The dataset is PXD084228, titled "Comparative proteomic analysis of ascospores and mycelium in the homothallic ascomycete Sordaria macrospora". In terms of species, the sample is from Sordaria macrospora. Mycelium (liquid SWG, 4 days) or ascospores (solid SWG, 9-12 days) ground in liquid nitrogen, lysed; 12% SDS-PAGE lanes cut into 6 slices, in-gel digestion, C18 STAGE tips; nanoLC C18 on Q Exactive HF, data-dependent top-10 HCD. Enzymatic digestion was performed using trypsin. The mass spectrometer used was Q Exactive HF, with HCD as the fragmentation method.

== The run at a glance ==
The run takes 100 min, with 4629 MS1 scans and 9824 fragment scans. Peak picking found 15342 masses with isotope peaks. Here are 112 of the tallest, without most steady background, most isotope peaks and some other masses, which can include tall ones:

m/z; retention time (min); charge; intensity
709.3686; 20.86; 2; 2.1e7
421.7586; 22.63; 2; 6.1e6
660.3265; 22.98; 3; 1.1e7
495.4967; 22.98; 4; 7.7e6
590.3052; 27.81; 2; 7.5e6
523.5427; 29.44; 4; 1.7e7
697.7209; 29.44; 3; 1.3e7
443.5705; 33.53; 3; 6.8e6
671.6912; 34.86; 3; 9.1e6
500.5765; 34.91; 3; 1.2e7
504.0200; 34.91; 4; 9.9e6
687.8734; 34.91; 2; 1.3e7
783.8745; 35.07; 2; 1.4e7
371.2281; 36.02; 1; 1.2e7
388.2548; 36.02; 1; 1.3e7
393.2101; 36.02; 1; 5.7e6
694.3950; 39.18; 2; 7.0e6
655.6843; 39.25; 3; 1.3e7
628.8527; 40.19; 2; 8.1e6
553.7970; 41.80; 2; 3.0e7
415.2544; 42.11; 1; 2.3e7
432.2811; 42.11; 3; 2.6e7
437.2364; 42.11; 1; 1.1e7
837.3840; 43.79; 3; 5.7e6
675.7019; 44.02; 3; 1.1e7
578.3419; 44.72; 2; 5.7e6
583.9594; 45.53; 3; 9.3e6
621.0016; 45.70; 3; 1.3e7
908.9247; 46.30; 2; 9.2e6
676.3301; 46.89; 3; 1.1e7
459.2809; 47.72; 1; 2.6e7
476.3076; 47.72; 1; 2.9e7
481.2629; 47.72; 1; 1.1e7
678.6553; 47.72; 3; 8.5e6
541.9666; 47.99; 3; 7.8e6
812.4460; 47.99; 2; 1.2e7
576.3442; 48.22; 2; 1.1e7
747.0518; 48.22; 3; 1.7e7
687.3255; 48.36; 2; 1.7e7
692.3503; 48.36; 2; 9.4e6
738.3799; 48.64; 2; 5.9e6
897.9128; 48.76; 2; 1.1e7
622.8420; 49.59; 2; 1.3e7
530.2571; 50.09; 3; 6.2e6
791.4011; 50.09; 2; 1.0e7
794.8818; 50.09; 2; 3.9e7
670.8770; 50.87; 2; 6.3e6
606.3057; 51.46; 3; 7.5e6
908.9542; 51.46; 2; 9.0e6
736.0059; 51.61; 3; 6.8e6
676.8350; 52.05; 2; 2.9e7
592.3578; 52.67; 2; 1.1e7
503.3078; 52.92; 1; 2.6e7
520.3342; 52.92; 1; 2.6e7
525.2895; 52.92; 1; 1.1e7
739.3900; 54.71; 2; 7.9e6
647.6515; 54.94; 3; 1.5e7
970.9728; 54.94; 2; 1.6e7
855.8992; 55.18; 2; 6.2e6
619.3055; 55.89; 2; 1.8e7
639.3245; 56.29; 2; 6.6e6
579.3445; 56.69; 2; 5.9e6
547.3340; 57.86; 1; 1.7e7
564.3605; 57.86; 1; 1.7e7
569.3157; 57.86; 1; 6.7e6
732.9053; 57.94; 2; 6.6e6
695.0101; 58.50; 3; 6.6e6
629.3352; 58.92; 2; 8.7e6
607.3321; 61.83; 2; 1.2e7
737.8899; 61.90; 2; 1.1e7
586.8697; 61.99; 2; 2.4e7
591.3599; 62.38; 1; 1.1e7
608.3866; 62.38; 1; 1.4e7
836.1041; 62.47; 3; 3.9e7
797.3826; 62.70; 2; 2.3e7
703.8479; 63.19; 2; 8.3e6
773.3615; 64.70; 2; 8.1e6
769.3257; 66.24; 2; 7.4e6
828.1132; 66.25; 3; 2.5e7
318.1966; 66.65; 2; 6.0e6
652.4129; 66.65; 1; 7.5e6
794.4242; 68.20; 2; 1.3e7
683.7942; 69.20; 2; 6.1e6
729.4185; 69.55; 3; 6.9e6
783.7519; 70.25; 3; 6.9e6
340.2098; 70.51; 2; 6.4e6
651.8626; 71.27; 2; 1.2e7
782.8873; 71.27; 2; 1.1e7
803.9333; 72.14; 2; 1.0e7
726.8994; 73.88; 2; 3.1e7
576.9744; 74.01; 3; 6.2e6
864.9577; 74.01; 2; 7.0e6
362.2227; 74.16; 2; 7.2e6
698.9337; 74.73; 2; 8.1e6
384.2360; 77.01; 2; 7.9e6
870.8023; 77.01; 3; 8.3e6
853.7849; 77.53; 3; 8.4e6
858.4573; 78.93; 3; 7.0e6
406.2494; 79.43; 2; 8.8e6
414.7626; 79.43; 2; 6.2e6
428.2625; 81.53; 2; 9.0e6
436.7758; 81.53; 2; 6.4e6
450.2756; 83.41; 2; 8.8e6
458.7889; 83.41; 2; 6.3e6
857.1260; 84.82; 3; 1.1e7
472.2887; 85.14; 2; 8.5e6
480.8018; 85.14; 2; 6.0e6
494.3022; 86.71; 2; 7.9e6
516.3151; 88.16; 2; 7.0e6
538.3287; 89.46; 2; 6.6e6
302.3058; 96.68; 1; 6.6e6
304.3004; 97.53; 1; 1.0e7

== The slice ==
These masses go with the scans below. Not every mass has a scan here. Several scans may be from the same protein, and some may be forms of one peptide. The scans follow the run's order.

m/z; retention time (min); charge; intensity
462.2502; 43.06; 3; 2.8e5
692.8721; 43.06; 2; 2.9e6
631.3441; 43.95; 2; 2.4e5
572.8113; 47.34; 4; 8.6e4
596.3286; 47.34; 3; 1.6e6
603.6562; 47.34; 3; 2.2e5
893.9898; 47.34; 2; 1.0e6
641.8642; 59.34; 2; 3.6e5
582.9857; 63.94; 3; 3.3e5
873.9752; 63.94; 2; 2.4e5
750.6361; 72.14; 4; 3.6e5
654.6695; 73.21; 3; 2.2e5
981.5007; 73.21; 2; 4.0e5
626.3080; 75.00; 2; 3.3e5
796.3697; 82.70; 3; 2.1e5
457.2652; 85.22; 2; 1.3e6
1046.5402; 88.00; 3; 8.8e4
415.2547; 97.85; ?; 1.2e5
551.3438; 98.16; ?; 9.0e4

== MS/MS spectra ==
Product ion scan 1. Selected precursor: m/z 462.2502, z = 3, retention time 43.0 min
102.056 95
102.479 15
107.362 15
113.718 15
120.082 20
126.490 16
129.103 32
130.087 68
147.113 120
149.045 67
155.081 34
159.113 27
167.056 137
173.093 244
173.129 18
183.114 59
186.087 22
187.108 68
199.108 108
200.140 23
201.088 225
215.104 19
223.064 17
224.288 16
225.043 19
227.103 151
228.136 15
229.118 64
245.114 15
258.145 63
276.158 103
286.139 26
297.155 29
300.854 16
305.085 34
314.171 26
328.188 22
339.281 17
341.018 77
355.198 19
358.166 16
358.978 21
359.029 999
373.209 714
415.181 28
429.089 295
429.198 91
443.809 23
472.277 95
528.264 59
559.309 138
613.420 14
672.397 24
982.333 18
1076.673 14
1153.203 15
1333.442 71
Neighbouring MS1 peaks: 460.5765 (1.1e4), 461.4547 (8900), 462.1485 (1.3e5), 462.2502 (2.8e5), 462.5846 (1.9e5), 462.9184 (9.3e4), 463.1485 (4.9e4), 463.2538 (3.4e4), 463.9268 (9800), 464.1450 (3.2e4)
Match: AELDVANLSVPEK
Certainty: 99%
From: Valine--tRNA ligase, mitochondrial (SMACR_05409, A0A8S8ZMW2)
Peak assignments:
mz,ion
147.11,y1+
276.16,y2+
373.21,y3+
187.11,y3++
472.28,y4+
559.31,y5+
672.40,y6+
201.09,b2+
314.17,b3+
429.20,b4+
528.26,b5+
129.10,y1-H2O+
130.09,y1-NH3+
258.15,y2-H2O+
355.20,y3-H2O+
328.19,y6-NH3++
173.09,a2+
186.09,AN internal
199.11,PE-CO internal
200.14,NL-CO internal
215.10,DV internal
227.10,PE internal
228.14,NL internal
229.12,LD internal
286.14,DVA internal
102.06,E immonium

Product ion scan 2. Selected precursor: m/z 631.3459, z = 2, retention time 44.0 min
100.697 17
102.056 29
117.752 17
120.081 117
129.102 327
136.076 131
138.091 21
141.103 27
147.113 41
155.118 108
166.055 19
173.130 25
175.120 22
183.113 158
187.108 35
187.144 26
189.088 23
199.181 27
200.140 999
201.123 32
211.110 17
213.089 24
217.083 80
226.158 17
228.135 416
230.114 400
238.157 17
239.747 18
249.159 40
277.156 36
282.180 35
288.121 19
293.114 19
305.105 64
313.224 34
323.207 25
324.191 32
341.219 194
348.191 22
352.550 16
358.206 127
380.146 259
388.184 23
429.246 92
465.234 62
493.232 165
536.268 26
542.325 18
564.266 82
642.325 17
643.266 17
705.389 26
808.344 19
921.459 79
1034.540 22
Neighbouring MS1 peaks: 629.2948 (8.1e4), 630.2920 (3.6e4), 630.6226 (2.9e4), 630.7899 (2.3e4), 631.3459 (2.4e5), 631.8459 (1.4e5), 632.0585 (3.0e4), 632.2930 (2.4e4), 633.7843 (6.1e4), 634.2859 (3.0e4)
Match: NLISEYIAKPN
Certainty: 99%
From: dynamin GTPase (SMACR_08468, A0A8S8ZH50)
Peak assignments:
mz,ion
230.11,y2+
358.21,y3+
429.25,y4+
542.33,y5+
705.39,y6+
921.46,y8+
1034.54,y9+
228.14,b2+
341.22,b3+
213.09,y2-NH3+
211.11,b2-NH3+
323.21,b3-H2O+
324.19,b3-NH3+
200.14,a2+
313.22,a3+
183.11,IS-H2O internal
201.12,IS internal
217.08,SE internal
249.16,YI-CO internal
277.16,YI internal
293.11,EY internal
348.19,YIA internal
380.15,SEY internal
102.06,E immonium
136.08,Y immonium

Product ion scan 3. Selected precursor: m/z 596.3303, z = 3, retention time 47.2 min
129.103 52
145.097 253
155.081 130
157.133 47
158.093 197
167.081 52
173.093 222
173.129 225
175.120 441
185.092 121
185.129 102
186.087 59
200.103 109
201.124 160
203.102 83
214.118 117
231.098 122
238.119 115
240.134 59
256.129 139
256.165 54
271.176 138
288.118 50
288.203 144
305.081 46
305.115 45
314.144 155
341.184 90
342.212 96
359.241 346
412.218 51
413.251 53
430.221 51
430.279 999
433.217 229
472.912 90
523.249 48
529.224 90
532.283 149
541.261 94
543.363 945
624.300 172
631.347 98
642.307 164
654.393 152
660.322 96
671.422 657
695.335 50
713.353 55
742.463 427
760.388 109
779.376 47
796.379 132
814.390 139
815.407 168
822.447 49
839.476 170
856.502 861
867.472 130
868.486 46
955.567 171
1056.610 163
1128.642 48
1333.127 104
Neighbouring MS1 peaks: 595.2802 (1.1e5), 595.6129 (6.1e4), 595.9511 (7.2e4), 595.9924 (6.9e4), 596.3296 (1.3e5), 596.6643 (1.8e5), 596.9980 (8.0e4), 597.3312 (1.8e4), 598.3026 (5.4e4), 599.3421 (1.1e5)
Match: ATTEGSLATVNAQIAAIR
Certainty: 99%
From: Valine--tRNA ligase, mitochondrial (SMACR_05409, A0A8S8ZMW2)
Peak assignments:
mz,ion
175.12,y1+
288.20,y2+
359.24,y3+
430.28,y4+
543.36,y5+
671.42,y6+
742.46,y7+
856.50,y8+
955.57,y9+
1056.61,y10+
173.09,b2+
660.32,b7+
158.09,y1-NH3+
271.18,y2-NH3+
342.21,y3-NH3+
413.25,y4-NH3+
654.39,y6-NH3+
839.48,y8-NH3+
155.08,b2-H2O+
256.13,b3-H2O+
529.22,b6-H2O+
642.31,b7-H2O+
713.35,b8-H2O+
814.39,b9-H2O+
145.10,a2+
157.13,LA-CO internal
173.13,SL-CO internal
185.09,TT-H2O internal
185.13,LA internal
186.09,NA internal
200.10,AQ internal
201.12,SL internal
203.10,TT internal
214.12,VN internal
231.10,TE internal
256.17,IAA internal
288.12,TEG internal

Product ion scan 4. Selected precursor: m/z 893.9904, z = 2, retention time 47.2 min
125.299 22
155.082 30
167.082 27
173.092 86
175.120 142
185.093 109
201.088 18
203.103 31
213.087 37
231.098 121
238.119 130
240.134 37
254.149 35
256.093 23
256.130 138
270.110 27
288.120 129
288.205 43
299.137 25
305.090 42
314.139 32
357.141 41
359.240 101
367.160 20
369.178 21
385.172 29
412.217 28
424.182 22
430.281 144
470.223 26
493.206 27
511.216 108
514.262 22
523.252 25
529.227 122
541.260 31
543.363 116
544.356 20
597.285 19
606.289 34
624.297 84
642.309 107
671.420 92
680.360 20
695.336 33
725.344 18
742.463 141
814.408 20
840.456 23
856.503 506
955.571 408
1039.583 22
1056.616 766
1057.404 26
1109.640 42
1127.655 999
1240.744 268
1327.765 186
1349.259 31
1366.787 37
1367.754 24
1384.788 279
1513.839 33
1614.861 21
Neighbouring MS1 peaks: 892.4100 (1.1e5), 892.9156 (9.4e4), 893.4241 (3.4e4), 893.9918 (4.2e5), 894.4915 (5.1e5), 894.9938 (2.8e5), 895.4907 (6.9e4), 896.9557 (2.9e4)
Same neutral mass as scan 3, at another charge and at about the same time. The peaks in common include that scan's y3+, y4+, y5+, y6+, y7+, y8+, y9+ and y10+.
Match: ATTEGSLATVNAQIAAIR
Certainty: 99%
From: Valine--tRNA ligase, mitochondrial (SMACR_05409, A0A8S8ZMW2)
Peak assignments:
mz,ion
175.12,y1+
288.21,y2+
359.24,y3+
430.28,y4+
543.36,y5+
671.42,y6+
742.46,y7+
856.50,y8+
955.57,y9+
1056.62,y10+
1127.66,y11+
1240.74,y12+
1327.77,y13+
1384.79,y14+
1513.84,y15+
1614.86,y16+
173.09,b2+
1039.58,y10-NH3+
1109.64,y11-H2O+
1366.79,y14-H2O+
1367.75,y14-NH3+
155.08,b2-H2O+
256.13,b3-H2O+
385.17,b4-H2O+
529.23,b6-H2O+
642.31,b7-H2O+
814.41,b9-H2O+
185.09,TT-H2O internal
203.10,TT internal
213.09,TE-H2O internal
231.10,TE internal
270.11,TEG-H2O internal
288.12,TEG internal

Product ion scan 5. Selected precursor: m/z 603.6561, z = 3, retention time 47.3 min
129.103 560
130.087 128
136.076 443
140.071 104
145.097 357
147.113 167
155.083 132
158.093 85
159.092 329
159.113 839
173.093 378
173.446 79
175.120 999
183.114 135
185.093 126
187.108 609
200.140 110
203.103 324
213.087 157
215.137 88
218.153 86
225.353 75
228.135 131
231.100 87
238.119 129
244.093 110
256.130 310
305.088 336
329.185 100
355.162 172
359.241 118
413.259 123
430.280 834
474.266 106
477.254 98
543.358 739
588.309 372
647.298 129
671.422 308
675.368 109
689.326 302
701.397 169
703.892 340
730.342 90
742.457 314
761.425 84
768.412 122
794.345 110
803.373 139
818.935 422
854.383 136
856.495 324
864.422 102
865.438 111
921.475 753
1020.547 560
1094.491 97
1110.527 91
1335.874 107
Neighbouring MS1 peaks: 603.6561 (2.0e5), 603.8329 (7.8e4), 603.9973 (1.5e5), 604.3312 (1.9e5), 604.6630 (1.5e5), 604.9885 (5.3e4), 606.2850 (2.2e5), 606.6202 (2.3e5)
Match: unidentified

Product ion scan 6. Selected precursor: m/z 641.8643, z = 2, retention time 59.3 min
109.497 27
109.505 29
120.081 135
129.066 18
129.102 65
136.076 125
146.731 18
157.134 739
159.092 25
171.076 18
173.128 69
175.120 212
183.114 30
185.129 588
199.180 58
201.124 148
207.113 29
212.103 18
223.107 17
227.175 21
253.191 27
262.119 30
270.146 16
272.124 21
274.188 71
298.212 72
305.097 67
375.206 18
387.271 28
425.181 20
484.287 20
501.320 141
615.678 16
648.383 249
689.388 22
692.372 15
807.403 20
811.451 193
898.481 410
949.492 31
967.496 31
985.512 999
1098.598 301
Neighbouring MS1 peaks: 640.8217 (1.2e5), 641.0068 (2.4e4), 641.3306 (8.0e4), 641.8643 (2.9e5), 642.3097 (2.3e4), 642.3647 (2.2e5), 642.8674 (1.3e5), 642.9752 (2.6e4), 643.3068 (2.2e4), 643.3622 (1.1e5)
Match: ALISSYFNIVR
Certainty: 99%
From: dynamin GTPase (SMACR_08468, A0A8S8ZH50)
Peak assignments:
mz,ion
175.12,y1+
274.19,y2+
387.27,y3+
501.32,y4+
648.38,y5+
811.45,y6+
898.48,y7+
985.51,y8+
1098.60,y9+
185.13,b2+
298.21,b3+
484.29,y4-NH3+
967.50,y8-H2O+
157.13,a2+
173.13,IS-CO internal
183.11,IS-H2O internal
199.18,LI-CO internal
201.12,IS internal
227.18,LI internal
262.12,FN internal
375.21,FNI internal
425.18,YFN internal
120.08,F immonium
136.08,Y immonium

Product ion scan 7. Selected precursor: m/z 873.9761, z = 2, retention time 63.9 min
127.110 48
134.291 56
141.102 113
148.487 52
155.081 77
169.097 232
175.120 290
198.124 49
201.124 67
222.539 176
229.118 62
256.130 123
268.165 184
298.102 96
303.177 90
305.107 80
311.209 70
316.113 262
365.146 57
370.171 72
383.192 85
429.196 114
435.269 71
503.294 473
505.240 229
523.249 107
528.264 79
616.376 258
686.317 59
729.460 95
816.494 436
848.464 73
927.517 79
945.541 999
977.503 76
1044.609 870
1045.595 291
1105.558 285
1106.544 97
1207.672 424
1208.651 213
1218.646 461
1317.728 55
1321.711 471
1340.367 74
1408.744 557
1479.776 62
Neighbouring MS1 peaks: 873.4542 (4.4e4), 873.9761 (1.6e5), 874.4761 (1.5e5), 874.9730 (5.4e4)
Match: LGPASNYVESLISIQR
Certainty: 99%
From: dynamin GTPase (SMACR_08468, A0A8S8ZH50)
Peak assignments:
mz,ion
175.12,y1+
303.18,y2+
503.29,y4+
616.38,y5+
729.46,y6+
816.49,y7+
945.54,y8+
1044.61,y9+
1207.67,y10+
1321.71,y11+
1408.74,y12+
1479.78,y13+
268.17,b3+
927.52,y8-H2O+
523.25,b6-NH3+
686.32,b7-NH3+
141.10,PA-CO internal
155.08,GP internal
169.10,PA internal
201.12,SL internal
229.12,VE internal
256.13,PAS internal
365.15,SNY internal
370.17,PASN internal

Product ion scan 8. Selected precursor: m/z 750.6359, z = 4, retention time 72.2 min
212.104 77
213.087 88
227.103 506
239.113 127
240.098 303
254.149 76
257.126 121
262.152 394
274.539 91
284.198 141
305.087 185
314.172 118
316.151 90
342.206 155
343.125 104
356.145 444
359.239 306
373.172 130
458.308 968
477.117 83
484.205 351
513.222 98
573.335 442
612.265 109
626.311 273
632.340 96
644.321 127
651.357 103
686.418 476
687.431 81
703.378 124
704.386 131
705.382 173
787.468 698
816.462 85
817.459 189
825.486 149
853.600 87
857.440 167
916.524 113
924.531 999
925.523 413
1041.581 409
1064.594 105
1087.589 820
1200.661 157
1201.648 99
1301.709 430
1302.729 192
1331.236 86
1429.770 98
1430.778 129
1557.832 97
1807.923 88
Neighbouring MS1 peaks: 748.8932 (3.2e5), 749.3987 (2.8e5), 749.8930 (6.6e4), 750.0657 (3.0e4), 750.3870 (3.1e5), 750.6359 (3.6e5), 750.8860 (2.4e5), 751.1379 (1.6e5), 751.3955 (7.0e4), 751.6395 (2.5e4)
Match: GILSDGTPEEQQSVQQTLYHTIDVALR isolated at M+1
Certainty: 95%
From: Valine--tRNA ligase, mitochondrial (SMACR_05409, A0A8S8ZMW2)
Peak assignments:
mz,ion
359.24,y3+
458.31,y4+
573.34,y5+
686.42,y6+
787.47,y7+
924.53,y8+
1087.59,y9+
1200.66,y10+
1301.71,y11+
651.36,y11++
1429.77,y12+
1557.83,y13+
284.20,b3+
644.32,b7+
626.31,b7-H2O+
227.10,PE internal
239.11,HT internal
257.13,QQ internal
316.15,LSD internal
356.15,PEE internal
373.17,LSDG internal
484.21,PEEQ internal
1430.78,y12+ M+1

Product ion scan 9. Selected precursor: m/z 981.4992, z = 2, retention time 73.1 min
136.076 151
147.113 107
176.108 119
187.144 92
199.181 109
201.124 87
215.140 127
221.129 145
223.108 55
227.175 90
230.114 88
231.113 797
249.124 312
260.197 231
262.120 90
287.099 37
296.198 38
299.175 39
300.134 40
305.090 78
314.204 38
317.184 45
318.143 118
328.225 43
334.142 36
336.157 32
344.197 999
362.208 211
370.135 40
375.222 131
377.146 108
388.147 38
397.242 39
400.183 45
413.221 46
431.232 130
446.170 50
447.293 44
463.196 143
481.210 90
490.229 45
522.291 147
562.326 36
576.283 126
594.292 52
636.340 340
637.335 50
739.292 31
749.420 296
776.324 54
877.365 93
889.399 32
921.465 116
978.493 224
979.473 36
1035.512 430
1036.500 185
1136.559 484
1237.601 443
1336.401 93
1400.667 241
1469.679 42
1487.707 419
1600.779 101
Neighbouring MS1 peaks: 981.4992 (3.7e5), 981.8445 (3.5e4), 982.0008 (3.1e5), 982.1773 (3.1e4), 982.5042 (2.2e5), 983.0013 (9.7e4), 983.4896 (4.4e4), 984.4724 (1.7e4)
Match: FTLLSYTTGGGDINFDIK
Certainty: 99%
From: Valine--tRNA ligase, mitochondrial (SMACR_05409, A0A8S8ZMW2)
Peak assignments:
mz,ion
147.11,y1+
260.20,y2+
375.22,y3+
522.29,y4+
636.34,y5+
749.42,y6+
921.47,y8+
978.49,y9+
1035.51,y10+
1136.56,y11+
1237.60,y12+
1400.67,y13+
1487.71,y14+
1600.78,y15+
249.12,b2+
362.21,b3+
562.33,b5+
1469.68,y14-H2O+
231.11,b2-H2O+
344.20,b3-H2O+
221.13,a2+
187.14,TL-CO internal
199.18,LL-CO internal
201.12,LS internal
215.14,TL internal
227.18,LL internal
262.12,NF internal
287.10,GGGD internal
328.23,TLL internal
377.15,NFD internal
400.18,GDIN internal
490.23,DINF internal
136.08,Y immonium

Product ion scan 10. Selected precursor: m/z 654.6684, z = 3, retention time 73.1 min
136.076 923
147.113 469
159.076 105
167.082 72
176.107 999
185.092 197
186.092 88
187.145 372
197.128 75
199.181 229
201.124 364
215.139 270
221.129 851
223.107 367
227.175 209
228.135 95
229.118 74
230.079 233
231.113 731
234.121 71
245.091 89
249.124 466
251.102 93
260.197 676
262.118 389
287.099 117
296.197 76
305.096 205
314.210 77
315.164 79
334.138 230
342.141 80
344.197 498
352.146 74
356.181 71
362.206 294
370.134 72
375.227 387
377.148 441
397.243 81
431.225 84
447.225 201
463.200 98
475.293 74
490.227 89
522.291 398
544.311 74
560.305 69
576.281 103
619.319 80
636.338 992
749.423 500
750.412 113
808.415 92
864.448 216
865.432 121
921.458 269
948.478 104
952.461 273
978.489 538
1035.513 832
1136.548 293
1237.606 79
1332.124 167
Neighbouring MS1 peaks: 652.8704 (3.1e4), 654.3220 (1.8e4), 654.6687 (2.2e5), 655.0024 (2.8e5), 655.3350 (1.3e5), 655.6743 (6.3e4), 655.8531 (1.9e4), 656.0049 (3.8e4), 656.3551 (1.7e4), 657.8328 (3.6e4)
The same neutral mass as scan 9, in a different charge state and at about the same time. Shared peaks include that scan's y3+, y4+, y5+, y6+, y9+, y10+, y11+ and y12+.
Match: FTLLSYTTGGGDINFDIK
Certainty: 99%
From: Valine--tRNA ligase, mitochondrial (SMACR_05409, A0A8S8ZMW2)
Peak assignments:
mz,ion
147.11,y1+
260.20,y2+
375.23,y3+
522.29,y4+
636.34,y5+
749.42,y6+
864.45,y7+
978.49,y9+
1035.51,y10+
1136.55,y11+
1237.61,y12+
249.12,b2+
362.21,b3+
475.29,b4+
231.11,b2-H2O+
344.20,b3-H2O+
544.31,b5-H2O+
221.13,a2+
159.08,TG internal
187.15,TL-CO internal
197.13,TL-H2O internal
199.18,LL-CO internal
201.12,LS internal
215.14,TL internal
223.11,SY-CO internal
227.18,LL internal
228.14,IN internal
229.12,DI internal
230.08,GGD internal
251.10,SY internal
262.12,NF internal
287.10,GGGD internal
296.20,LLS-H2O internal
314.21,LLS internal
377.15,NFD internal
490.23,DINF internal
136.08,Y immonium

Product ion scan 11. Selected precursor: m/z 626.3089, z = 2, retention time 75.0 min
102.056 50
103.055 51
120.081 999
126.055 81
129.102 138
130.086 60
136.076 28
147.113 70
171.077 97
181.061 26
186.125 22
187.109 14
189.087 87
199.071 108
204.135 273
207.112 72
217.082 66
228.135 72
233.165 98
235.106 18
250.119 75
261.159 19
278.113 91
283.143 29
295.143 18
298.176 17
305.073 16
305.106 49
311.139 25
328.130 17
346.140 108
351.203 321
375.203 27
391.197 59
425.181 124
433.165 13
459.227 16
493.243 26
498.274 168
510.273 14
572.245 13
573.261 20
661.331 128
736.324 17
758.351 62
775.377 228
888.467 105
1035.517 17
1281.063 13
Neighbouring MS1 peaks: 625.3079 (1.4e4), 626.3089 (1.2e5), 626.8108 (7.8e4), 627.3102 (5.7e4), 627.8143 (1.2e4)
Match: ESFLNYFFGK
Certainty: 99%
From: dynamin GTPase (SMACR_08468, A0A8S8ZH50)
Peak assignments:
mz,ion
147.11,y1+
204.14,y2+
351.20,y3+
498.27,y4+
661.33,y5+
775.38,y6+
888.47,y7+
1035.52,y8+
217.08,b2+
129.10,y1-H2O+
130.09,y1-NH3+
186.13,y2-H2O+
187.11,y2-NH3+
758.35,y6-NH3+
199.07,b2-H2O+
346.14,b3-H2O+
459.23,b4-H2O+
573.26,b5-H2O+
736.32,b6-H2O+
102.06,a1+
189.09,a2+
207.11,SF-CO internal
228.14,LN internal
233.17,FL-CO internal
235.11,SF internal
250.12,NY-CO internal
261.16,FL internal
278.11,NY internal
283.14,YF-CO internal
295.14,FF internal
311.14,YF internal
375.20,FLN internal
391.20,LNY internal
425.18,NYF internal
120.08,F immonium
136.08,Y immonium

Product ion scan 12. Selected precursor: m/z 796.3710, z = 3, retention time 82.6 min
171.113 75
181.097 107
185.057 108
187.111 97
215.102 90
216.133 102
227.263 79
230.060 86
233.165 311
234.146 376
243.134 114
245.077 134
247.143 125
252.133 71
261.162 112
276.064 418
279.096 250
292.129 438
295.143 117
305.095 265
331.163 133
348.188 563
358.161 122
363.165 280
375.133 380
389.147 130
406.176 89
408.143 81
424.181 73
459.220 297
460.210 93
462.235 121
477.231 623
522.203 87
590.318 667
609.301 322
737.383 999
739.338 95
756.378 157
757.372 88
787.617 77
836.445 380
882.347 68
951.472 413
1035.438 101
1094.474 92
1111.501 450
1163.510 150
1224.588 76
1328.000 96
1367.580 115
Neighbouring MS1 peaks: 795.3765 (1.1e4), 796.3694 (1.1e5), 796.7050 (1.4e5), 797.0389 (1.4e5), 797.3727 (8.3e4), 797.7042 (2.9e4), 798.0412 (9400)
Match: VAYQFFYDELC(cam)DVFIENSK
Certainty: 99%
From: Valine--tRNA ligase, mitochondrial (SMACR_05409, A0A8S8ZMW2)
Peak assignments:
mz,ion
234.15,y2+
348.19,y3+
477.23,y4+
590.32,y5+
737.38,y6+
836.45,y7+
951.47,y8+
1111.50,y9+
1224.59,y10+
171.11,b2+
462.24,b4+
609.30,b5+
756.38,b6+
1163.51,b9+
216.13,y2-H2O+
331.16,y3-NH3+
459.22,y4-H2O+
460.21,y4-NH3+
1094.47,y9-NH3+
739.34,b6-NH3+
215.10,DV internal
233.17,FI-CO internal
243.13,EL internal
245.08,DE internal
247.14,VF internal
261.16,FI internal
276.06,C(cam)D internal
279.10,YD internal
292.13,YQ internal
295.14,FF internal
358.16,DEL internal
363.17,AYQ internal
375.13,C(cam)DV internal
389.15,LC(cam)D internal
408.14,YDE internal
522.20,C(cam)DVF internal

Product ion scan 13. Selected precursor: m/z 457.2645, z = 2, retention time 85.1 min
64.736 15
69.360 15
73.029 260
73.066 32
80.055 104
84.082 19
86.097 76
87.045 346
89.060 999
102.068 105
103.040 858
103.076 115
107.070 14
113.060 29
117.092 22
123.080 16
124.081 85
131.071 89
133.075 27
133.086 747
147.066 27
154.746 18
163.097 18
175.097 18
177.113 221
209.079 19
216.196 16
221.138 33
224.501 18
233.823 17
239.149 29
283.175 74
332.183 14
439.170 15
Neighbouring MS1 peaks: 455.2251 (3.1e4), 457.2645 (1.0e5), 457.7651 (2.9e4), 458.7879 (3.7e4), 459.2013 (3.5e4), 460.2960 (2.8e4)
Match: none found

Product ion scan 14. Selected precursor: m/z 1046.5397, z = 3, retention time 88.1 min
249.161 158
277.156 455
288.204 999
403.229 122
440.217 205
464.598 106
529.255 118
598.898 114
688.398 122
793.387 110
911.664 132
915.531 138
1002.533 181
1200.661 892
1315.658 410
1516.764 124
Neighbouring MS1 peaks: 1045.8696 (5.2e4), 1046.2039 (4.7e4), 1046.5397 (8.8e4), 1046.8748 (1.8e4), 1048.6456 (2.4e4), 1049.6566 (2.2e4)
Match: IYYIFNSVFGSSLESIDPTSNLTALDIR isolated at M+2
Certainty: 85%
Not ruled out: IYYIFN(deam)SVFGSSLESIDPTSNLTALDIR isolated at M+1 5%
Deamidation and a 13C precursor both add about 1 Da.
From: dynamin GTPase (SMACR_08468, A0A8S8ZH50)
Peak assignments, assuming the first:
mz,ion
288.20,y2+
403.23,y3+
688.40,y6+
915.53,y8+
1200.66,y11+
277.16,b2+
440.22,b3+
249.16,a2+

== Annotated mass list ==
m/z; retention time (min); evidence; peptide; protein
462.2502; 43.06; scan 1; AELDVANLSVPEK; Valine--tRNA ligase, mitochondrial (A0A8S8ZMW2)
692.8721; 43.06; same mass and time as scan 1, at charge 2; AELDVANLSVPEK; Valine--tRNA ligase, mitochondrial (A0A8S8ZMW2)
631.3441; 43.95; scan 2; NLISEYIAKPN; dynamin GTPase (A0A8S8ZH50)
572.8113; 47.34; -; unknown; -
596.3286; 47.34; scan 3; ATTEGSLATVNAQIAAIR; Valine--tRNA ligase, mitochondrial (A0A8S8ZMW2)
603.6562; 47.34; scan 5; unknown; -
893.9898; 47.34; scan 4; ATTEGSLATVNAQIAAIR; Valine--tRNA ligase, mitochondrial (A0A8S8ZMW2)
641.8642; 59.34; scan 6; ALISSYFNIVR; dynamin GTPase (A0A8S8ZH50)
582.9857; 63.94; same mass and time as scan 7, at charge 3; LGPASNYVESLISIQR; dynamin GTPase (A0A8S8ZH50)
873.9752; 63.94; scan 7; LGPASNYVESLISIQR; dynamin GTPase (A0A8S8ZH50)
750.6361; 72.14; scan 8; GILSDGTPEEQQSVQQTLYHTIDVALR isolated at M+1; Valine--tRNA ligase, mitochondrial (A0A8S8ZMW2)
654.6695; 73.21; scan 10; FTLLSYTTGGGDINFDIK; Valine--tRNA ligase, mitochondrial (A0A8S8ZMW2)
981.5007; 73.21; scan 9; FTLLSYTTGGGDINFDIK; Valine--tRNA ligase, mitochondrial (A0A8S8ZMW2)
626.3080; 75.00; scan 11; ESFLNYFFGK; dynamin GTPase (A0A8S8ZH50)
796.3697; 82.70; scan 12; VAYQFFYDELC(cam)DVFIENSK; Valine--tRNA ligase, mitochondrial (A0A8S8ZMW2)
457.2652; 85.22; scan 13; probably a PEG-type polymer or detergent, in a series 44.026 Da apart in neutral mass; -
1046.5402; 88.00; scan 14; IYYIFNSVFGSSLESIDPTSNLTALDIR isolated at M+2; dynamin GTPase (A0A8S8ZH50)
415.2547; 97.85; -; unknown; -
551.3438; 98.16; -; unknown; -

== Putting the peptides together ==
- Scans 1, 3, 4, 8, 9, 10 and 12: 5 peptides of Valine--tRNA ligase, mitochondrial (SMACR_05409, A0A8S8ZMW2). These scans cover residues 747-764, 795-807, 835-880 and 957-974 of its 1086 residues.
- Scans 2, 6, 7, 11 and 14: 5 peptides of dynamin GTPase (SMACR_08468, A0A8S8ZH50). These scans cover residues 178-188, 382-409, 489-504, 627-636 and 720-730 of its 802 residues.